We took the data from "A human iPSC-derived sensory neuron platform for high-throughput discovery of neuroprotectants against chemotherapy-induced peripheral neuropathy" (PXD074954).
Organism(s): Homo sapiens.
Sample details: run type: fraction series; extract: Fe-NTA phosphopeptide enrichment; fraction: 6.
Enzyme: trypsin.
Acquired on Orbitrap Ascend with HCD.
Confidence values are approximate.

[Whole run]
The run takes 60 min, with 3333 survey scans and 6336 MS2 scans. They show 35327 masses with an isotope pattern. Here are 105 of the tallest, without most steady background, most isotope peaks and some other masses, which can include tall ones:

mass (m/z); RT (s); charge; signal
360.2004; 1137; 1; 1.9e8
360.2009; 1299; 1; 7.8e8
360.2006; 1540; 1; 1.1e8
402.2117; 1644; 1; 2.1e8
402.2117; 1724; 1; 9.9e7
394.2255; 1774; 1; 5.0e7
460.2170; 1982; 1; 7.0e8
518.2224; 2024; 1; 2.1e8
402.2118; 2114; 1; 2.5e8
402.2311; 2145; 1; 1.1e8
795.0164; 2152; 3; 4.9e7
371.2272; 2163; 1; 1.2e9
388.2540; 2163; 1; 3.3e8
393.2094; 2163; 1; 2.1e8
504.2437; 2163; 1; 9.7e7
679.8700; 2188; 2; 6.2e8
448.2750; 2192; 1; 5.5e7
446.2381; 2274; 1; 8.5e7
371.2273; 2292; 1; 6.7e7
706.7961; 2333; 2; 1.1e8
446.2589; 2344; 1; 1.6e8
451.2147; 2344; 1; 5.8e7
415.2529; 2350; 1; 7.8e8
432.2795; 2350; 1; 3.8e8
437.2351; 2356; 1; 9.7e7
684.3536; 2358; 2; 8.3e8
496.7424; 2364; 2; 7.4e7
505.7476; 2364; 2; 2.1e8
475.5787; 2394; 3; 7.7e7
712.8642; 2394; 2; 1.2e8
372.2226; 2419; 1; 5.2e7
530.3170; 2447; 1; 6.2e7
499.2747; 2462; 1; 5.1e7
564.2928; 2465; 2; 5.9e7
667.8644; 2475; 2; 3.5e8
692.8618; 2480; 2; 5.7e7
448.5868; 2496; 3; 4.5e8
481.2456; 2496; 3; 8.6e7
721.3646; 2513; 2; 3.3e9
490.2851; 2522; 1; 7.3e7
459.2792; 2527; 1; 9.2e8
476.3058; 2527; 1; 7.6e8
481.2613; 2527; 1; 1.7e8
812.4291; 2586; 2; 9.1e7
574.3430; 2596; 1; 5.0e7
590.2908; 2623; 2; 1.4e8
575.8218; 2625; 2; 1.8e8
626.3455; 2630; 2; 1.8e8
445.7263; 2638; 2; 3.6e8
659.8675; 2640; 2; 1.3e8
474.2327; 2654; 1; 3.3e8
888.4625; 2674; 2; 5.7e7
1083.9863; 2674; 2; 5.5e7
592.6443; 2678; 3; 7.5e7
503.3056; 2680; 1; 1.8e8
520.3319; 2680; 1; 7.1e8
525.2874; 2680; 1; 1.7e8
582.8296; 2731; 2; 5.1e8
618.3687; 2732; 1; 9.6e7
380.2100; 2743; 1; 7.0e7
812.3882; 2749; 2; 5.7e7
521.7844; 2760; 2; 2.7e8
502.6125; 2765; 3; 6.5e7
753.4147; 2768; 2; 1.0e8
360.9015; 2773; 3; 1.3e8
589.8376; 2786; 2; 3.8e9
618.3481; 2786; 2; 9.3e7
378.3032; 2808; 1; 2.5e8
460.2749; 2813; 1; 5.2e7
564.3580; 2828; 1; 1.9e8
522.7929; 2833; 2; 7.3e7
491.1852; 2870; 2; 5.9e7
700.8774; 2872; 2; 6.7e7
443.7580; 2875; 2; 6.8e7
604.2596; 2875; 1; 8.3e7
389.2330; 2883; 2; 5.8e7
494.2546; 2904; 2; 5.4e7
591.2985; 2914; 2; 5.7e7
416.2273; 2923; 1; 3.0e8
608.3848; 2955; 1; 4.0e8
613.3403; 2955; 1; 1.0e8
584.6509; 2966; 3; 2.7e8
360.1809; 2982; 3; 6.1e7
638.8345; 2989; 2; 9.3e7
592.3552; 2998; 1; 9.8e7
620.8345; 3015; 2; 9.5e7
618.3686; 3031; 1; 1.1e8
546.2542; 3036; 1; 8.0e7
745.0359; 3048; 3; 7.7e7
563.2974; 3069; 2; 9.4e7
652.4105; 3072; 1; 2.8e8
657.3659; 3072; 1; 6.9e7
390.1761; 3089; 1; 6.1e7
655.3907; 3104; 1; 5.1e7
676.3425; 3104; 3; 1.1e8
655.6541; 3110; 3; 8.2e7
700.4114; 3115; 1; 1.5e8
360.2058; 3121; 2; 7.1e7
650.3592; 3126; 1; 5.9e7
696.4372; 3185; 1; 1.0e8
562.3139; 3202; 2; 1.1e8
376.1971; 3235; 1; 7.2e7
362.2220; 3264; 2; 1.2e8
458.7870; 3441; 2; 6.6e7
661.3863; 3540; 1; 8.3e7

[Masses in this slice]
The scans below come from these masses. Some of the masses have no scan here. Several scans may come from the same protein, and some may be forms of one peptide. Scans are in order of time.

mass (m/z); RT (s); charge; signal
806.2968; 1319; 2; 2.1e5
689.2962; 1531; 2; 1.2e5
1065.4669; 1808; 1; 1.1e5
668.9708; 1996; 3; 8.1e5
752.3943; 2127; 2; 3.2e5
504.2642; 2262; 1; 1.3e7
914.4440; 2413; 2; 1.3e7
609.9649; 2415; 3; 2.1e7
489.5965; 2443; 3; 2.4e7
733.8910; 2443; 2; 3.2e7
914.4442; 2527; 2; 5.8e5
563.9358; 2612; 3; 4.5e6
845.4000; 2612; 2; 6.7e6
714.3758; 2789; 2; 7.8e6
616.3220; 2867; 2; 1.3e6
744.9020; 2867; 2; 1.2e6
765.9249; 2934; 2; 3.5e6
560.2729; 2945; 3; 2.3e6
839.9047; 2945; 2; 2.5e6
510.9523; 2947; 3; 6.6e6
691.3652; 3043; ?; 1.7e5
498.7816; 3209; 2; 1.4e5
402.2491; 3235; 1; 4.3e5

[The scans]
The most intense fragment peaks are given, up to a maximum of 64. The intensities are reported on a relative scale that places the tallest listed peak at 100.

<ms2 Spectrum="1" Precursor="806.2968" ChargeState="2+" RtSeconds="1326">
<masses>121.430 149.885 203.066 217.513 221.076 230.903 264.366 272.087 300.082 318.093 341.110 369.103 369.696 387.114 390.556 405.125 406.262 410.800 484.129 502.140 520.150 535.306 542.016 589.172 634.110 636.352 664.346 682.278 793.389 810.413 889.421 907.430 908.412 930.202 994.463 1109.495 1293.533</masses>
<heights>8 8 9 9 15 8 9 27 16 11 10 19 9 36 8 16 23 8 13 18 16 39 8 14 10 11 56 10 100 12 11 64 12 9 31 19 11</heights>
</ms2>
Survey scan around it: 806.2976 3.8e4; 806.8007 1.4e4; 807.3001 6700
Putative peptide: [TMTpro]-TEEENSDS[Phospho]DSD (confidence 0.75); or [TMTpro]-TEEENSDSDS[Phospho]D (confidence 0.25)
The peaks do not settle the modification site.
Fragment annotation (best match):
ion	m/z
b4	793.389
b5	907.430
b3	664.346
b2	535.306
b6	994.463
b1	406.262
b7	1109.495
y4-H3PO4	405.125
y5-H3PO4	520.150
y2	221.076
a3	636.352
b9-H3PO4	1293.533
y3-H2O	318.093
b5-H2O	889.421
y2-H2O	203.066

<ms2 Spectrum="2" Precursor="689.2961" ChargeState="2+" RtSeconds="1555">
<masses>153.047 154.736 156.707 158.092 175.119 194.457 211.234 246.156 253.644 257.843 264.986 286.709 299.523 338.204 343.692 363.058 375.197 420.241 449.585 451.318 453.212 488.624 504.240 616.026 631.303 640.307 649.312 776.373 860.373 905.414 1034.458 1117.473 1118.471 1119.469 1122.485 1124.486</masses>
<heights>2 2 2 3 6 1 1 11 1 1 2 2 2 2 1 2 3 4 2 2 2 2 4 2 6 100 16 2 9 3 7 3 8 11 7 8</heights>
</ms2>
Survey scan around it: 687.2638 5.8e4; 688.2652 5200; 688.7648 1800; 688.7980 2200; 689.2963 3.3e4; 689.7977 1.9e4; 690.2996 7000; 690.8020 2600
Putative peptide: [TMTpro]-DSAS[Phospho]EEEAR (confidence 0.60); or [TMTpro]-DS[Phospho]ASEEEAR (confidence 0.40)
The peaks do not settle the modification site.
Fragment annotation (best match):
ion	m/z
precursor-H3PO4 2+	640.307
y2	246.156
y8-H3PO4	860.373
b7-H3PO4	1034.458
y1	175.119
y4	504.240
b1	420.241
b6-H3PO4	905.414
y3	375.197
y1-NH3	158.092
b5-H3PO4	776.373

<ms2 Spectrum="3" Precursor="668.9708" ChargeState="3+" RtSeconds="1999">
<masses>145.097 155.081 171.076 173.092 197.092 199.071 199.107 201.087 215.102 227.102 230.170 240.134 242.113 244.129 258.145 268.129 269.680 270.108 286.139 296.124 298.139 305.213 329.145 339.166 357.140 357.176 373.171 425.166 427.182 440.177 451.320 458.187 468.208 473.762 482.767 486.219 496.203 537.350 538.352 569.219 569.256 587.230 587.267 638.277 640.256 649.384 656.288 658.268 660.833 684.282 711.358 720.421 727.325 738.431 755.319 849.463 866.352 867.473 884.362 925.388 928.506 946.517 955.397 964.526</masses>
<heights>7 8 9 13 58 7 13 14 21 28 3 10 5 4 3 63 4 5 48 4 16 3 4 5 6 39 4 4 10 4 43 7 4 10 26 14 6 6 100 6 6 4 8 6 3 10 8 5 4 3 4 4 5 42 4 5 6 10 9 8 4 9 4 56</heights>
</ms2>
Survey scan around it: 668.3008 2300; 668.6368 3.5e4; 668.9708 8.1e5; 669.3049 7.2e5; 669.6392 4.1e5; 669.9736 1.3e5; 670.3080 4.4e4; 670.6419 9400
Putative peptide: [Acetyl]-ATAAETS[Phospho]ASEPEAESK[TMTpro] (confidence 0.50); or [Acetyl]-ATAAETSAS[Phospho]EPEAESK[TMTpro] (confidence 0.45)
The peaks do not settle the modification site.
Fragment annotation (best match):
ion	m/z
y2	538.352
b3-H2O	268.129
b2-H2O	197.092
y6	964.526
b3	286.139
y1	451.320
y4	738.431
b4	357.176
internal EP	227.102
y6 2+	482.767
b2	215.102
internal PEA	298.139
b5	486.219
internal AE	201.087
internal EP-CO	199.107
internal TA	173.092
y5	867.473
y3-H2O	649.384
y6-H2O 2+	473.762
internal EPEA	427.182
y6-H2O	946.517
b6	587.267
internal TA-H2O	155.081
b7-H3PO4	656.288
internal TA-CO	145.097
b6-H2O	569.256
b8-H3PO4	727.325
y5-H2O	849.463
b4-H2O	339.166
y4-H2O	720.421
y2 2+	269.680
internal TAAE	373.171
b5-H2O	468.208
internal TAA	244.129
y11-H3PO4 2+	711.358
y10-H3PO4 2+	660.833
tag ion	305.213
a3	258.145

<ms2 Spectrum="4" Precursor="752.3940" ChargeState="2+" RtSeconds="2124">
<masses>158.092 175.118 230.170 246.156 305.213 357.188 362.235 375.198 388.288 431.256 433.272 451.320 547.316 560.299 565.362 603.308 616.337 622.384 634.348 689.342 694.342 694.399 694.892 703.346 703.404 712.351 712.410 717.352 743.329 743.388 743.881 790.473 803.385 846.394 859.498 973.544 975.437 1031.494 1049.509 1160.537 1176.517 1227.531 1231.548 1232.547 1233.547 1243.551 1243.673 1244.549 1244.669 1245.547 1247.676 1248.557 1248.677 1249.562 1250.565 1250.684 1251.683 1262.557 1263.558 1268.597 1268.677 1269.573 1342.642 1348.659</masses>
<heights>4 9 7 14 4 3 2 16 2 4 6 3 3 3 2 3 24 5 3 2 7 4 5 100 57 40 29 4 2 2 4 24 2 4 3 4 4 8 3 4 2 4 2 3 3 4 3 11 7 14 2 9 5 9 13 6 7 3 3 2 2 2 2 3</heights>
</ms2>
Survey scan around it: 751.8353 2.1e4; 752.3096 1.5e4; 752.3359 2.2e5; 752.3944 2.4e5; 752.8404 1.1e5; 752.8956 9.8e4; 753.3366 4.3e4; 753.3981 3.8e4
Putative peptide: [TMTpro]-QNS[Phospho]PAGNK[TMTpro] (confidence 0.99)
Fragment annotation:
ion	m/z
precursor-H3PO4 2+	703.404
y5	790.473
b3-H3PO4	616.337
b1	433.272
y3	622.384
y7-H3PO4	973.544
precursor-NH3 2+	743.881
tag ion	305.213
y1	451.320
b2	547.316
y6-H3PO4	859.498
precursor-H2O 2+	743.388
y2	565.362

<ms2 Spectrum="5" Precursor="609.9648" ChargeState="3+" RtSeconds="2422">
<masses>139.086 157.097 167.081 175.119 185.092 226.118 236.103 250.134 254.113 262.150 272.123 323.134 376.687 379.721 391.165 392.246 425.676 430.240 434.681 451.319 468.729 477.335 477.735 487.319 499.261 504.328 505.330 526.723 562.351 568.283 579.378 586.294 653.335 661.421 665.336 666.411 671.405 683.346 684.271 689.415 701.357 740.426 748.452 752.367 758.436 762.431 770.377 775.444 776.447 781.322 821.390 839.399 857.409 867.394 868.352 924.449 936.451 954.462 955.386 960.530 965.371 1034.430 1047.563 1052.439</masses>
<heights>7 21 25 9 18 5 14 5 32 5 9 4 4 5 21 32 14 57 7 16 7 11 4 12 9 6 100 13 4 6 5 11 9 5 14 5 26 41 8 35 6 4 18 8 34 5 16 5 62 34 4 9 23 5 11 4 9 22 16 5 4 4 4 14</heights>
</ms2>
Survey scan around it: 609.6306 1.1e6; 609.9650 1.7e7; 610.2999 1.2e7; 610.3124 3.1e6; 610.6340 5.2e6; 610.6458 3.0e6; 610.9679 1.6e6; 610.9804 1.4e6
Putative peptide: [TMTpro]-SLPSSPSSPSS[Phospho]PASR (confidence 0.98)
Fragment annotation:
ion	m/z
b2	505.330
b5	776.447
y4	430.240
y7-H3PO4	683.346
b4	689.415
b5-H2O	758.436
y7	781.322
b1	392.246
internal PSS-H2O	254.113
b4-H2O	671.405
internal PS-H2O	167.081
y9-H3PO4	857.409
y10-H3PO4	954.462
y7 2+	391.165
internal PS-CO	157.097
internal PS	185.092
a5	748.452
y8-H3PO4	770.377
y9	955.386
y8-H2O 2+	425.676
y10	1052.439
y10 2+	526.723
b2-H2O	487.319
y6-H3PO4	586.294
a2	477.335
y8	868.352
internal PSS	272.123
y5-H3PO4	499.261
y1	175.119
y6	684.271
y8 2+	434.681
y5-H3PO4 2+	250.134
y2	262.150
a4	661.421
b7	960.530
y10-H2O	1034.430
y10-H3PO4 2+	477.735
b8	1047.563

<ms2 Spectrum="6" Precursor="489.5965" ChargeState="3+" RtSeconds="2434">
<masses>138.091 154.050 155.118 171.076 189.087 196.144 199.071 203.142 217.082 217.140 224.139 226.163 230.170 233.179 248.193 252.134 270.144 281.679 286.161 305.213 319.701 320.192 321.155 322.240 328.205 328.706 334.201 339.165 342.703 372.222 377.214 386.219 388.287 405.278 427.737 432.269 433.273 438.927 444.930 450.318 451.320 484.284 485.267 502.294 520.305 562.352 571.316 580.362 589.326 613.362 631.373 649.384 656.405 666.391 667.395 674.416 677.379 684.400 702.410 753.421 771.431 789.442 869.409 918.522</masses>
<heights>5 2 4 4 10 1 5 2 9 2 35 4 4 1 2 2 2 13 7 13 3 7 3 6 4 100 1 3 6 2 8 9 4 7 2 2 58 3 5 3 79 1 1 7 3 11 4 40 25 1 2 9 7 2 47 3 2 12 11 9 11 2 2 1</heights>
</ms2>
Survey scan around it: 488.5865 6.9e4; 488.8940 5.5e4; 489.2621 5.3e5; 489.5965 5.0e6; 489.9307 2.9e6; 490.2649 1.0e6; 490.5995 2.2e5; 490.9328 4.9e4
Putative peptide: [TMTpro]-QSS[Phospho]LSEK[TMTpro] (confidence 0.90); or [TMTpro]-QS[Phospho]SLSEK[TMTpro] (confidence 0.05)
The peaks do not settle the modification site.
Fragment annotation (best match):
ion	m/z
y1	451.320
b1	433.273
y3	667.395
y2	580.362
b3-H3PO4	589.326
tag ion	305.213
y2-H2O 2+	281.679
b4-H3PO4	702.410
y2-H2O	562.352
internal SE-CO	189.087
y3-H2O	649.384
internal SE	217.082
b2-H2O	502.294
a1	405.278
internal SE-H2O	199.071
y1 2+	226.163
b2	520.305
b5-H2O	869.409
b5-H3PO4	789.442
y3 2+	334.201

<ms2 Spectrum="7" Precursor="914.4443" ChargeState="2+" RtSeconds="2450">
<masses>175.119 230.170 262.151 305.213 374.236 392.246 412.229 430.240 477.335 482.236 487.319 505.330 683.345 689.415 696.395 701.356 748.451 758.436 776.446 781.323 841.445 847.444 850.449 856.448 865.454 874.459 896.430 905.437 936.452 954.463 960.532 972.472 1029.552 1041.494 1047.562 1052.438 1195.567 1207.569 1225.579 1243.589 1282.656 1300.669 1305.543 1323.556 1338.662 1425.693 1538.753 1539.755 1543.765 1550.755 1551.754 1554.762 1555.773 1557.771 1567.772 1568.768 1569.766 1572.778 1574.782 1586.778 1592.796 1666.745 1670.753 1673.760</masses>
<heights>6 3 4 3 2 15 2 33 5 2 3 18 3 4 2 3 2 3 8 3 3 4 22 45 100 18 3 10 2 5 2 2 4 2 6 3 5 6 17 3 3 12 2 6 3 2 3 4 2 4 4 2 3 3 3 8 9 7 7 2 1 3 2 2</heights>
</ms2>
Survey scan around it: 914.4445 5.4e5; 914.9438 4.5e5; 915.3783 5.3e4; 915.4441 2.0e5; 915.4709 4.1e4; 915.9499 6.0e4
The same neutral mass as scan 5, at another charge and at about the same time. The peaks in common include that scan's b5, b7, b8, y1, y2, y4, y7 and y10.
Putative peptide: [TMTpro]-SLPSSPSSPSS[Phospho]PASR (confidence 0.90); or [TMTpro]-SLPSSPSSPS[Phospho]SPASR (confidence 0.05)
The peaks do not settle the modification site.
Fragment annotation (best match):
ion	m/z
precursor-H3PO4 2+	865.454
y4	430.240
b2	505.330
y13-H3PO4	1225.579
b1	392.246
b11-H3PO4	1300.669
precursor-H2O 2+	905.437
b5	776.446
y1	175.119
b8	1047.562
y13	1323.556
a2	477.335
y10-H3PO4	954.463
y2	262.151
b4	689.415
b8-H2O	1029.552
y7-H3PO4	683.345
b2-H2O	487.319
b5-H2O	758.436
y7	781.323
y14-H3PO4	1338.662
y10	1052.438
tag ion	305.213
b7	960.532
a5	748.451
y4-H2O	412.229
y11-H3PO4	1041.494
y13-H2O	1305.543

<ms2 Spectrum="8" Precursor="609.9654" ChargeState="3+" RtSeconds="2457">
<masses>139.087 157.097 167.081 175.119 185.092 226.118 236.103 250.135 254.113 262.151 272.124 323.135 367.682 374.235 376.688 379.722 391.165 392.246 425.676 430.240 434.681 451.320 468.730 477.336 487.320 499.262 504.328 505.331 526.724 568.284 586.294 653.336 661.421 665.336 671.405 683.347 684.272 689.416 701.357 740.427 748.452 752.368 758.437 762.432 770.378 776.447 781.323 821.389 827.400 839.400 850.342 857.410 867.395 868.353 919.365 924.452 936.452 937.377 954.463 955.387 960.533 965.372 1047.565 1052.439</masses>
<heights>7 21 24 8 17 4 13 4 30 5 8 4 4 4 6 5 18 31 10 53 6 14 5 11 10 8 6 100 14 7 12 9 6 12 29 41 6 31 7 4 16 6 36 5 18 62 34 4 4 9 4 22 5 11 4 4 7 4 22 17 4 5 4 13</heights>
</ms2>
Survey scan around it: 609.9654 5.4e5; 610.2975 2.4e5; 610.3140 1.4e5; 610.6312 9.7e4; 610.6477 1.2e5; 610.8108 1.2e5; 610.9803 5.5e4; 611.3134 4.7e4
The same neutral mass as scan 7, in a different charge state and at about the same time. The peaks in common include scan 7's b5, b7, b8, y1, y2, y4, y7 and y10.
Putative peptide: [TMTpro]-SLPSSPSSPSS[Phospho]PASR (confidence 0.98)
Fragment annotation:
ion	m/z
b2	505.331
b5	776.447
y4	430.240
y7-H3PO4	683.347
b5-H2O	758.437
y7	781.323
b4	689.416
b1	392.246
internal PSS-H2O	254.113
b4-H2O	671.405
internal PS-H2O	167.081
y10-H3PO4	954.463
y9-H3PO4	857.410
internal PS-CO	157.097
y8-H3PO4	770.378
y7 2+	391.165
y9	955.387
internal PS	185.092
a5	748.452
y10 2+	526.724
y10	1052.439
y6-H3PO4	586.294
a2	477.336
y8	868.353
y8-H2O 2+	425.676
b2-H2O	487.320
internal PSS	272.124
y5-H3PO4	499.262
y1	175.119
y6	684.272
y8 2+	434.681
a4	661.421
y2	262.151
y5-H3PO4 2+	250.135
b8	1047.565
b7	960.533
y9-H2O	937.377
y8-H2O	850.342

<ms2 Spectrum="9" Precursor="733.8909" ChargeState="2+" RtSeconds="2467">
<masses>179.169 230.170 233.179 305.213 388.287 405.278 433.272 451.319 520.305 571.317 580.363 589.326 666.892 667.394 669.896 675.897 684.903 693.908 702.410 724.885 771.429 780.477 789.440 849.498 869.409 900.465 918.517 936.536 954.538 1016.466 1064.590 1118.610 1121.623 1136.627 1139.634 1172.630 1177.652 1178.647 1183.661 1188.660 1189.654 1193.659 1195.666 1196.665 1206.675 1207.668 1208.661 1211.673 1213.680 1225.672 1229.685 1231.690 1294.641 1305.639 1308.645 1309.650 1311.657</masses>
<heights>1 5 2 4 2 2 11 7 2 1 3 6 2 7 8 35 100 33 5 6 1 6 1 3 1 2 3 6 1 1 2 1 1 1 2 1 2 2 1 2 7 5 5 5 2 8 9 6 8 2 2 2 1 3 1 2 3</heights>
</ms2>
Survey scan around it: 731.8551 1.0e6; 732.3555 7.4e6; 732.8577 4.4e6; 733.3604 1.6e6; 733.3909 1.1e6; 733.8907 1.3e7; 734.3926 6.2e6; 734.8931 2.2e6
The same neutral mass as scan 6, in a different charge state. Recurring here: that scan's b1, b2, y1, y2 and y3.
Putative peptide: [TMTpro]-QSS[Phospho]LSEK[TMTpro] (confidence 0.95)
Fragment annotation:
ion	m/z
precursor-H3PO4 2+	684.903
b1	433.272
y3	667.394
y1	451.319
y4	780.477
precursor-H2O 2+	724.885
b3-H3PO4	589.326
y6-H3PO4	936.536
b4-H3PO4	702.410
tag ion	305.213
y2	580.363
y5-H3PO4	849.498
b2	520.305
a1	405.278
b5-H2O	869.409
b6	1016.466
b5-H3PO4	789.440

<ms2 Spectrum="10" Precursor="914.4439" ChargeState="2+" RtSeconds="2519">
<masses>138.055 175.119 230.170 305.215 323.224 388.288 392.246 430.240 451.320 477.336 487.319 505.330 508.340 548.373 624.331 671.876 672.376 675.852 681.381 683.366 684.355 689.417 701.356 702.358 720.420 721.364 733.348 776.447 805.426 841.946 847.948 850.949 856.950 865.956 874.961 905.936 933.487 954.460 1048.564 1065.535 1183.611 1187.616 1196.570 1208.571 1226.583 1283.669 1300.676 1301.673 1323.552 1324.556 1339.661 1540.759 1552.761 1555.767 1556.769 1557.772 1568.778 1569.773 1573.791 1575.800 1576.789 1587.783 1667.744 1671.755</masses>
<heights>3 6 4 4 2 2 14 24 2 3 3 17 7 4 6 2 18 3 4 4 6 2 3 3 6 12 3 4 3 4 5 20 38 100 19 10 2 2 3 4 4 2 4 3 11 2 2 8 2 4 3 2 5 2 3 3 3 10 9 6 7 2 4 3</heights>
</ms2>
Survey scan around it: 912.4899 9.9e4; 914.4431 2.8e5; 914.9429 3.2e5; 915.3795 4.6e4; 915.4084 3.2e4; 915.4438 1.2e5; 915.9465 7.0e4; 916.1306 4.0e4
Same neutral mass as scan 5, at another charge, but 2 min later. A modification may sit on another residue here, which would move the fragments between the two sites. Shared peaks include scan 5's b1, b2, b4, b5, y1 and y4.
Putative peptide: [TMTpro]-SLPSSPSS[Phospho]PSSPASR (confidence 0.75); or [TMTpro]-SLPSSPS[Phospho]SPSSPASR (confidence 0.15)
The peaks do not settle the modification site.
Fragment annotation (best match):
ion	m/z
y4	430.240
b2	505.330
b1	392.246
precursor-NH3 2+	905.936
y1	175.119
b5	776.447
tag ion	305.215
a2	477.336
b2-H2O	487.319
y7	701.356
b11-H3PO4	1300.676
y13	1323.552
b4	689.417
y10-H3PO4	954.460

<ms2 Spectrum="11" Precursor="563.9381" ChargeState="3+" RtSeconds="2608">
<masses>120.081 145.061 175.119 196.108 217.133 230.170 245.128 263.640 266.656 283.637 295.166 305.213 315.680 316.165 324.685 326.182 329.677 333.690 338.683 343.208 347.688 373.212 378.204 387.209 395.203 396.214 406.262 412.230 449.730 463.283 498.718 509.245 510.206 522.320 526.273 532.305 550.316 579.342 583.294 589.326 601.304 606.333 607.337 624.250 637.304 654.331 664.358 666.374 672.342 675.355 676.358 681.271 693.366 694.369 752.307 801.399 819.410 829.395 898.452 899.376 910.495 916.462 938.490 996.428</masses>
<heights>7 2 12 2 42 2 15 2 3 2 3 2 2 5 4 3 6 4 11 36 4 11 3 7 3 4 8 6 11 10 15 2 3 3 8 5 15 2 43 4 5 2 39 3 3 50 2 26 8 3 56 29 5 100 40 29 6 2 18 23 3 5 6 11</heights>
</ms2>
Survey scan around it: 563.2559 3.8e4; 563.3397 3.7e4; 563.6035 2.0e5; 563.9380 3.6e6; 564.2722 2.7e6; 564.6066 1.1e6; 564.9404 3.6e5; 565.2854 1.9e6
Putative peptide: [TMTpro]-TGSGSPFAGNS[Phospho]PAR (confidence 0.99)
Fragment annotation:
ion	m/z
b5	694.369
b5-H2O	676.358
y7-H3PO4	654.331
y6-H3PO4	583.294
internal PF-CO	217.133
y7	752.307
b4	607.337
y3	343.208
y8-H3PO4	801.399
y6	681.271
a5	666.374
y8	899.376
y9-H3PO4	898.452
internal PF	245.128
y9 2+	498.718
b3	550.316
y1	175.119
y9-H3PO4 2+	449.730
y9	996.428
b2	463.283
y5-H3PO4	526.273
b1	406.262
Imm-F	120.081
b7	938.490
y4-H3PO4	412.230
b3-H2O	532.305
internal PFA	316.165
b4-H2O	589.326
y5	624.250
y3-NH3	326.182
a3	522.320
a7	910.495
y4	510.206
a4	579.342
y5-H3PO4 2+	263.640
internal GS	145.061
tag ion	305.213

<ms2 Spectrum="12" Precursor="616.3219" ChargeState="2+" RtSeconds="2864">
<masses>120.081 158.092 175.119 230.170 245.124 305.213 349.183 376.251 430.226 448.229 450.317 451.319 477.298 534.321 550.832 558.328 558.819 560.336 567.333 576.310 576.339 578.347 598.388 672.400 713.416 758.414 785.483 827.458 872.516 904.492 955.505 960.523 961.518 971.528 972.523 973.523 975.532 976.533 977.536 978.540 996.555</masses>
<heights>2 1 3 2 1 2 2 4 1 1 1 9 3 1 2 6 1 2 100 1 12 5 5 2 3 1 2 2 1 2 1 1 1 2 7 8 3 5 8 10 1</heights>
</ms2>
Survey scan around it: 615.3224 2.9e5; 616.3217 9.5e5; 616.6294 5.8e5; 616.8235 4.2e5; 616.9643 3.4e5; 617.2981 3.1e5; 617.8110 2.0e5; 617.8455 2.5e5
Putative peptide: [TMTpro]-ALS[Phospho]NLSSR (confidence 0.99)
Fragment annotation:
ion	m/z
precursor-H3PO4 2+	567.333
b1	376.251
y1	175.119
b4-H3PO4	672.400
tag ion	305.213
b5-H3PO4	785.483
y3	349.183
y7-H3PO4	758.414
y2-NH3	245.124
y5	576.310
b6-H3PO4	872.516
y1-NH3	158.092

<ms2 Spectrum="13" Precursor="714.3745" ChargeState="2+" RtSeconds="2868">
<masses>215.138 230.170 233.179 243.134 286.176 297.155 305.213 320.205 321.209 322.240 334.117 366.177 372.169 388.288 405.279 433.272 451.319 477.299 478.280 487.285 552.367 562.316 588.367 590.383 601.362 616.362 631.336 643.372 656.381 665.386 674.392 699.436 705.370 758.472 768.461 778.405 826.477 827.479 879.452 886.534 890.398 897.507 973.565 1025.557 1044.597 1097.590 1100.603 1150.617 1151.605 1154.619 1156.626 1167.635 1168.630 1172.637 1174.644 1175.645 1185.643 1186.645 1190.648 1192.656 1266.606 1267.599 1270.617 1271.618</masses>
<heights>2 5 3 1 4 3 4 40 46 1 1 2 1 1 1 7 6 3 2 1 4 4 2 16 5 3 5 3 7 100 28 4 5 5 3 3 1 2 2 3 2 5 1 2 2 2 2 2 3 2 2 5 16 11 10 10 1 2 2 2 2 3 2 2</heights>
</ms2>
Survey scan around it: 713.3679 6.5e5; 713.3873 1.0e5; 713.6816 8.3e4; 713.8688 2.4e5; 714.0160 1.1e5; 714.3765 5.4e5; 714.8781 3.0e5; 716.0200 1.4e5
Putative peptide: [TMTpro]-TALPAQSAAT[Phospho]L (confidence 0.70)
Fragment annotation:
ion	m/z
precursor-H3PO4 2+	665.386
b3	590.383
precursor-H2O 2+	705.370
b5	758.472
tag ion	305.213
y3-H3PO4	286.176
b2	477.299
internal PAQ	297.155
b6	886.534
y2-H3PO4	215.138
b8	1044.597
b7	973.565

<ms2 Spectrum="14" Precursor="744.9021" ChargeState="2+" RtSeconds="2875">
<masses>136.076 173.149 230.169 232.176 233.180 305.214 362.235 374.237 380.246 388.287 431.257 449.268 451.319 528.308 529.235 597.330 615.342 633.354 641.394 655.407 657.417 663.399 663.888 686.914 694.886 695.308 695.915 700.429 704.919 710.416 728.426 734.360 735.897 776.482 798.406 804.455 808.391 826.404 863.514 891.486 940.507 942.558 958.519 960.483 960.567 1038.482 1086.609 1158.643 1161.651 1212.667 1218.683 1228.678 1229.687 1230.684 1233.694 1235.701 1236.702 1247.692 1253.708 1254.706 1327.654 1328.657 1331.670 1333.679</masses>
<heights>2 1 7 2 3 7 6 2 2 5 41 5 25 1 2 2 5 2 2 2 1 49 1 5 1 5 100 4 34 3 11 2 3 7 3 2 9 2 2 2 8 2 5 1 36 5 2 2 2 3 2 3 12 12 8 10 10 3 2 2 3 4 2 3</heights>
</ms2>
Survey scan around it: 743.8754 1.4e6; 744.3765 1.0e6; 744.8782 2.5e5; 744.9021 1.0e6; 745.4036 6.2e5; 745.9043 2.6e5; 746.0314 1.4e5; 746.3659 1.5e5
Putative peptide: [TMTpro]-GS[Phospho]PSLPDK[TMTpro] (confidence 0.99)
Fragment annotation:
ion	m/z
precursor-H3PO4 2+	695.915
y3	663.399
b2-H3PO4	431.257
y6	960.567
y1	451.319
b5-H3PO4	728.426
b5-H2O	808.391
b7-H3PO4	940.507
tag ion	305.214
y4	776.482
b1	362.235
b4-H3PO4	615.342
b4-H2O	695.308
b7	1038.482
precursor-H2O 2+	735.897
a5	798.406
b5	826.404
y6-H2O	942.558
y5	863.514
b2	529.235
b3-H3PO4	528.308

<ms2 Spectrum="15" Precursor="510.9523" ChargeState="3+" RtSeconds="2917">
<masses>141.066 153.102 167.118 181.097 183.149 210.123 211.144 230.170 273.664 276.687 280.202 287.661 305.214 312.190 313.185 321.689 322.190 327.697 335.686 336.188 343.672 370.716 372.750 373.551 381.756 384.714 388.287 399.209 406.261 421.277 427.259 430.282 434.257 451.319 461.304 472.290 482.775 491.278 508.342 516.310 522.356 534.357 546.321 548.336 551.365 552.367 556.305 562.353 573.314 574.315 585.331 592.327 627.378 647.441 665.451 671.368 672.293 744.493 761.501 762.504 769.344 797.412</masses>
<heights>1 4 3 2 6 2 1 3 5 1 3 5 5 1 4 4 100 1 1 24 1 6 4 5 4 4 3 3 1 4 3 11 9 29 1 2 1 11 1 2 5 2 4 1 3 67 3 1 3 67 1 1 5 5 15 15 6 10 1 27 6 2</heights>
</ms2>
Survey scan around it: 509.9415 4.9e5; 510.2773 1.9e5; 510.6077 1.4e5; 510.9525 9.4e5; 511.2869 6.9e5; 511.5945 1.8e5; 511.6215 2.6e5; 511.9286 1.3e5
Putative peptide: [TMTpro]-EGT[Phospho]PPLTK[TMTpro] (confidence 0.99)
Fragment annotation:
ion	m/z
y2	552.367
b3-H3PO4	574.315
y1	451.319
y4	762.504
b4-H3PO4	671.368
y3	665.451
y5 2+	430.282
b2	491.278
y4-H2O	744.493
b1	434.257
internal PL-CO	183.149
b3	672.293
b4	769.344
tag ion	305.214
y3-H2O	647.441
y5-H2O 2+	421.277
y4-H2O 2+	372.750
y4 2+	381.756
y2-H2O	534.357
internal PL	211.144
a1	406.261
internal PLT	312.190
y2 2+	276.687

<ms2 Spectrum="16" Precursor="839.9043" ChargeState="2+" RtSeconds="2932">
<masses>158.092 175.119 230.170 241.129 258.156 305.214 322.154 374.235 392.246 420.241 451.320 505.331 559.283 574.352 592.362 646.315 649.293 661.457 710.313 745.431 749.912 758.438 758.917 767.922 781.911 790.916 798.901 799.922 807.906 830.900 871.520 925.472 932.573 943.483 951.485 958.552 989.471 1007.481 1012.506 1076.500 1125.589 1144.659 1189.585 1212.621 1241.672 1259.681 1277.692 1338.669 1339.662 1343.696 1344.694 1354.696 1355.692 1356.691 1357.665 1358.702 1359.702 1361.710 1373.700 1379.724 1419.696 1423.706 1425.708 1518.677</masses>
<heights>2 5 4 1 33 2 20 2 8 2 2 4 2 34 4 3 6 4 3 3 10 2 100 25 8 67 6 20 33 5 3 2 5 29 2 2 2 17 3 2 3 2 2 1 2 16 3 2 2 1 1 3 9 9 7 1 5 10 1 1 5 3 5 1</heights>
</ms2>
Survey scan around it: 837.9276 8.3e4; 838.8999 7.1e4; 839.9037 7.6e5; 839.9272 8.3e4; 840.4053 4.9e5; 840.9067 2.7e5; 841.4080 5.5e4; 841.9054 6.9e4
Putative peptide: [TMTpro]-SLS[Phospho]PSLSSVDM[Oxidation]R (confidence 0.98)
Fragment annotation:
ion	m/z
precursor-H3PO4 2+	790.916
b3-H3PO4	574.352
y2-CH4SO	258.156
precursor-CH4SO 2+	807.906
y9-CH4SO	943.483
y2	322.154
y9	1007.481
b10-H3PO4	1259.681
b1	392.246
b10	1357.665
y1	175.119
precursor-H2O 2+	830.900
b2	505.331
y6-CH4SO	646.315
b6-H3PO4	871.520
y6	710.313
tag ion	305.214
b6-H2O	951.485
y1-NH3	158.092
y9-H2O	989.471
b7-H3PO4	958.552
y11-H3PO4	1189.585
y10-H3PO4	1076.500
b9-H3PO4	1144.659
b5-H3PO4	758.438
y5-CH4SO	559.283

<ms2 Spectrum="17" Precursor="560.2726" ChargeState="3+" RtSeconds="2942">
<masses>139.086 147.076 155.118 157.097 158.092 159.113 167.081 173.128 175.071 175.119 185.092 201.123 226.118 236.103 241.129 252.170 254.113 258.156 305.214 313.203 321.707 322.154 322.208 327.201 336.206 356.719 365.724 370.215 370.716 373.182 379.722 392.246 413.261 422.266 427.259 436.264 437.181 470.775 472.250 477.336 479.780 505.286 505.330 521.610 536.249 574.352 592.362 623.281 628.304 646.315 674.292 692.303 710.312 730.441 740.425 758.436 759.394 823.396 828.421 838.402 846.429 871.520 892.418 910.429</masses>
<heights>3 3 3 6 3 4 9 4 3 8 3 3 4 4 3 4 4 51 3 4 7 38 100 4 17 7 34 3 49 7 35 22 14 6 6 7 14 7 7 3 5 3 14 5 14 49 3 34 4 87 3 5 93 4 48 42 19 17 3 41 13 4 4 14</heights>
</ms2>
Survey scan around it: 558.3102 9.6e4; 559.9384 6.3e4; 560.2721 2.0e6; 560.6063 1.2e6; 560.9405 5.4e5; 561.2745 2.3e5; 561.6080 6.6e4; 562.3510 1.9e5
Same neutral mass as scan 16, at another charge and at about the same time. The peaks in common include scan 16's b1, b2, y1, y2 and y6.
Putative peptide: [TMTpro]-SLS[Phospho]PSLSSVDM[Oxidation]R (confidence 0.99)
Fragment annotation:
ion	m/z
y6	710.312
y6-CH4SO	646.315
y2-CH4SO	258.156
b3-H3PO4	574.352
b5-H3PO4	758.436
b5-H2O	838.402
y2	322.154
y5	623.281
b1	392.246
y7-CH4SO	759.394
y7	823.396
y8	910.429
y4	536.249
b2	505.330
y3	437.181
y8-CH4SO	846.429
internal PS-H2O	167.081
y1	175.119
y3-CH4SO	373.182
y4-CH4SO	472.250
internal PS-CO	157.097
y6-H2O	692.303
b6-H3PO4	871.520
internal SL-CO	173.128
y8-H2O	892.418
internal SS-CO	147.076
tag ion	305.214
a2	477.336
y1-NH3	158.092
internal PS	185.092
internal SL	201.123
internal SS	175.071

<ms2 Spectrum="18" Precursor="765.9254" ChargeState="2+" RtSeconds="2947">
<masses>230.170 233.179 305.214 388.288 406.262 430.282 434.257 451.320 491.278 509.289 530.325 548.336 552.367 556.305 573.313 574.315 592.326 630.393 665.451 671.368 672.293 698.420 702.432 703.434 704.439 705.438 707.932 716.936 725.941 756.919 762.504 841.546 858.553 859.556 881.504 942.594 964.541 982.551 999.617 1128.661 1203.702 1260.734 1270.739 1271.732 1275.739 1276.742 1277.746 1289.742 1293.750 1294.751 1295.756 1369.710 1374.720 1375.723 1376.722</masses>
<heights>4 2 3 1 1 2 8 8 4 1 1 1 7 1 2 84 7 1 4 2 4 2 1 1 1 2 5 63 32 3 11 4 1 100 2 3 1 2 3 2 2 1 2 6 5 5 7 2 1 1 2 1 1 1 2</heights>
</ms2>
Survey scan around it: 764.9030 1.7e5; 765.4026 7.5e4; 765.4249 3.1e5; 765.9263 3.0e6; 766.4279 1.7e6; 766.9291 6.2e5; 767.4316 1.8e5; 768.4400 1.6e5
Same neutral mass as scan 15, at another charge and at about the same time. The peaks in common include that scan's b1, b2, b3, y1, y2, y3, y4 and y5 2+.
Putative peptide: [TMTpro]-EGT[Phospho]PPLTK[TMTpro] (confidence 0.99)
Fragment annotation:
ion	m/z
y5	859.556
b3-H3PO4	574.315
precursor-H3PO4 2+	716.936
y4	762.504
y1	451.320
b1	434.257
y2	552.367
y3	665.451
b3	672.293
y5-H2O	841.546
b2	491.278
tag ion	305.214
y7-H3PO4	999.617
precursor-H2O 2+	756.919
y6-H3PO4	942.594
b4-H3PO4	671.368
b7-H3PO4	982.551
y5 2+	430.282
b6-H3PO4	881.504
a1	406.262

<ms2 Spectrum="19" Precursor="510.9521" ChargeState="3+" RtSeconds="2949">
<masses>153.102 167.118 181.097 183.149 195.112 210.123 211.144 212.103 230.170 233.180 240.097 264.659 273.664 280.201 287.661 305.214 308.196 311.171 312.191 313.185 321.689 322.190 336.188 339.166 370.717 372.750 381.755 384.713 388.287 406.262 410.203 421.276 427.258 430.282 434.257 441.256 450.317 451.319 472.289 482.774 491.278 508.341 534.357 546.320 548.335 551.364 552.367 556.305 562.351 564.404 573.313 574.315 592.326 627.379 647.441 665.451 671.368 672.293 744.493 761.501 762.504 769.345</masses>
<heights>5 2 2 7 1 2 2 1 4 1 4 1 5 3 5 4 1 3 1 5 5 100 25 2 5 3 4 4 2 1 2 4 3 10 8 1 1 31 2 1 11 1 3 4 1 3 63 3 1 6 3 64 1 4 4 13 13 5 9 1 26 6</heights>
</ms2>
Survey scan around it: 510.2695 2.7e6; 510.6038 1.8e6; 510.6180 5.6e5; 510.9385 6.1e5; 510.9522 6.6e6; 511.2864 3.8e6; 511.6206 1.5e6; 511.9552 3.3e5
Same precursor as scan 15. Shared peaks include that scan's b3, b4, y1, y2, y3, y4, y4 2+ and y5 2+.
Putative peptide: [TMTpro]-EGT[Phospho]PPLTK[TMTpro] (confidence 0.99)
Fragment annotation:
ion	m/z
b3-H3PO4	574.315
y2	552.367
y1	451.319
y4	762.504
y3	665.451
b4-H3PO4	671.368
b2	491.278
y5 2+	430.282
y4-H2O	744.493
b1	434.257
internal PL-CO	183.149
b4	769.345
b3	672.293
tag ion	305.214
y3-H2O	647.441
y4 2+	381.755
y5-H2O 2+	421.276
y4-H2O 2+	372.750
y2-H2O	534.357
internal PP-CO	167.118
internal PL	211.144
a1	406.262
internal PPL	308.196
internal PP	195.112
internal PLT	312.191

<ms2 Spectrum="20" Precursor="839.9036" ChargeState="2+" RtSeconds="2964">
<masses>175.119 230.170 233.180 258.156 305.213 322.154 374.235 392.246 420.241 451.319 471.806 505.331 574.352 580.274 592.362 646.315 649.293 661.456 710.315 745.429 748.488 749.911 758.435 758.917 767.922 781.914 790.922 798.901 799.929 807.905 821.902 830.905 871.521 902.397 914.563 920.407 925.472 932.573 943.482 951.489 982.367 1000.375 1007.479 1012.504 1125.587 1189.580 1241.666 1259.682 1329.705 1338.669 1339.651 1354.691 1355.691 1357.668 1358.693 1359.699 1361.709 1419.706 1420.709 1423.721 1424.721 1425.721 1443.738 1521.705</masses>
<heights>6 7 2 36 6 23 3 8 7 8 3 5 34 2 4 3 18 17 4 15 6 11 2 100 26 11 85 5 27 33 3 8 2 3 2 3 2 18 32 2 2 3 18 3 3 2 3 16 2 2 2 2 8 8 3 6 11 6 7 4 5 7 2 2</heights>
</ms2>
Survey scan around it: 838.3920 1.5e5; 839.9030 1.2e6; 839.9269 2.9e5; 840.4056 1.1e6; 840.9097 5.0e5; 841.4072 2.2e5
Same precursor as scan 16. Recurring here: scan 16's b1, b2, b10, y1, y2, y6 and y9.
Putative peptide: [TMTpro]-SLS[Phospho]PSLSSVDM[Oxidation]R (confidence 0.98)
Fragment annotation:
ion	m/z
precursor-H3PO4 2+	790.922
y2-CH4SO	258.156
b3-H3PO4	574.352
precursor-CH4SO 2+	807.905
y9-CH4SO	943.482
y2	322.154
y9	1007.479
b10-H3PO4	1259.682
b1	392.246
b10	1357.668
precursor-H2O 2+	830.905
y1	175.119
tag ion	305.213
b2	505.331
y6	710.315
y6-CH4SO	646.315
b5-H3PO4	758.435
y11-H3PO4	1189.580
b6-H2O	951.489
b6-H3PO4	871.521
b10-H2O	1339.651

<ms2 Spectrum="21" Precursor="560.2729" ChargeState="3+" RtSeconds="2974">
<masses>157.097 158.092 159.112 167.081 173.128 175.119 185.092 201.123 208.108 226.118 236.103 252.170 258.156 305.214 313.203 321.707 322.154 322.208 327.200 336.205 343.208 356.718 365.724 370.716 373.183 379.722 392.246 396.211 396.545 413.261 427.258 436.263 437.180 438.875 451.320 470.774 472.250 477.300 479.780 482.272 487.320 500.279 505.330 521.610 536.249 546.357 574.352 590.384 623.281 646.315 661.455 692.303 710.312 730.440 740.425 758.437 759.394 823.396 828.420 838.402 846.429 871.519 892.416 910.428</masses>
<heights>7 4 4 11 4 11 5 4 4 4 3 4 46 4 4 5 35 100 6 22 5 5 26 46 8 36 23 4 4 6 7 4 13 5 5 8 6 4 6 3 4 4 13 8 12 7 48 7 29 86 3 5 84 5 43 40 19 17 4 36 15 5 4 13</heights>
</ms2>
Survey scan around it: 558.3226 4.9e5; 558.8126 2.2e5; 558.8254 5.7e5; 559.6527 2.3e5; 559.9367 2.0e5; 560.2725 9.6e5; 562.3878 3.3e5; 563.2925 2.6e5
Same precursor as scan 17. Shared peaks include scan 17's y1, y2, y3, y4, y5, y6, y7 and y8.
Putative peptide: [TMTpro]-SLS[Phospho]PSLSSVDM[Oxidation]R (confidence 0.99)
Fragment annotation:
ion	m/z
y6-CH4SO	646.315
y6	710.312
b3-H3PO4	574.352
y2-CH4SO	258.156
b5-H3PO4	758.437
b5-H2O	838.402
y2	322.154
y5	623.281
b1	392.246
y7-CH4SO	759.394
y7	823.396
y8-CH4SO	846.429
b2	505.330
y3	437.180
y8	910.428
y4	536.249
y1	175.119
y3-CH4SO	373.183
y4-CH4SO	472.250
b6-H3PO4	871.519
y6-H2O	692.303
tag ion	305.214
y1-NH3	158.092
b2-H2O	487.320
y8-H2O	892.416

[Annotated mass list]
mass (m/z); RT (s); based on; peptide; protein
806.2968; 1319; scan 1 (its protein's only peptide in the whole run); [TMTpro]-TEEENSDS[Phospho]DSD (site uncertain); CMTM3 (rests on one peptide)
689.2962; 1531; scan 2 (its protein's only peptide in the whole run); [TMTpro]-DSAS[Phospho]EEEAR (site uncertain); LYAR (rests on one peptide)
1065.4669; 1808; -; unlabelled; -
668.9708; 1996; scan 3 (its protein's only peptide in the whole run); [Acetyl]-ATAAETS[Phospho]ASEPEAESK[TMTpro] (site uncertain); SART3 (rests on one peptide)
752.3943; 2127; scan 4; [TMTpro]-QNS[Phospho]PAGNK[TMTpro]; ATXN2
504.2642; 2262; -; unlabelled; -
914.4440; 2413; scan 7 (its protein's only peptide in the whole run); [TMTpro]-SLPSSPSSPSS[Phospho]PASR (site uncertain); SNCAIP (rests on one peptide)
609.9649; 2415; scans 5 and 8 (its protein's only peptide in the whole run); [TMTpro]-SLPSSPSSPSS[Phospho]PASR; SNCAIP (rests on one peptide)
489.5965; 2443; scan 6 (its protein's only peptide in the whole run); [TMTpro]-QSS[Phospho]LSEK[TMTpro] (site uncertain); KIF21A (rests on one peptide)
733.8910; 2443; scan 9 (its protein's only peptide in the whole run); [TMTpro]-QSS[Phospho]LSEK[TMTpro]; KIF21A (rests on one peptide)
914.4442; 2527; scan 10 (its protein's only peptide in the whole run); [TMTpro]-SLPSSPSS[Phospho]PSSPASR (site uncertain); SNCAIP (rests on one peptide)
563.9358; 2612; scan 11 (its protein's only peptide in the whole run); [TMTpro]-TGSGSPFAGNS[Phospho]PAR; ZC3H4 (rests on one peptide)
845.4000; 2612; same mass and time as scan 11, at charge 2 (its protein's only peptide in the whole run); [TMTpro]-TGSGSPFAGNS[Phospho]PAR; ZC3H4 (rests on one peptide)
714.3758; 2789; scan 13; [TMTpro]-TALPAQSAAT[Phospho]L (uncertain); SPTBN1, if the peptide is right
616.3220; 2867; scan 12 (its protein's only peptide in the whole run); [TMTpro]-ALS[Phospho]NLSSR; CDS2 (rests on one peptide)
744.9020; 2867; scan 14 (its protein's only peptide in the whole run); [TMTpro]-GS[Phospho]PSLPDK[TMTpro]; DOCK3 (rests on one peptide)
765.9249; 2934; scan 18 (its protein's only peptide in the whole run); [TMTpro]-EGT[Phospho]PPLTK[TMTpro]; KMT2A (rests on one peptide)
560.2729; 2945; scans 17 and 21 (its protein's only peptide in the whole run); [TMTpro]-SLS[Phospho]PSLSSVDM[Oxidation]R; FSBP (rests on one peptide)
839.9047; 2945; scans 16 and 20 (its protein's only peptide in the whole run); [TMTpro]-SLS[Phospho]PSLSSVDM[Oxidation]R; FSBP (rests on one peptide)
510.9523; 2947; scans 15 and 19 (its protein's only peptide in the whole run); [TMTpro]-EGT[Phospho]PPLTK[TMTpro]; KMT2A (rests on one peptide)
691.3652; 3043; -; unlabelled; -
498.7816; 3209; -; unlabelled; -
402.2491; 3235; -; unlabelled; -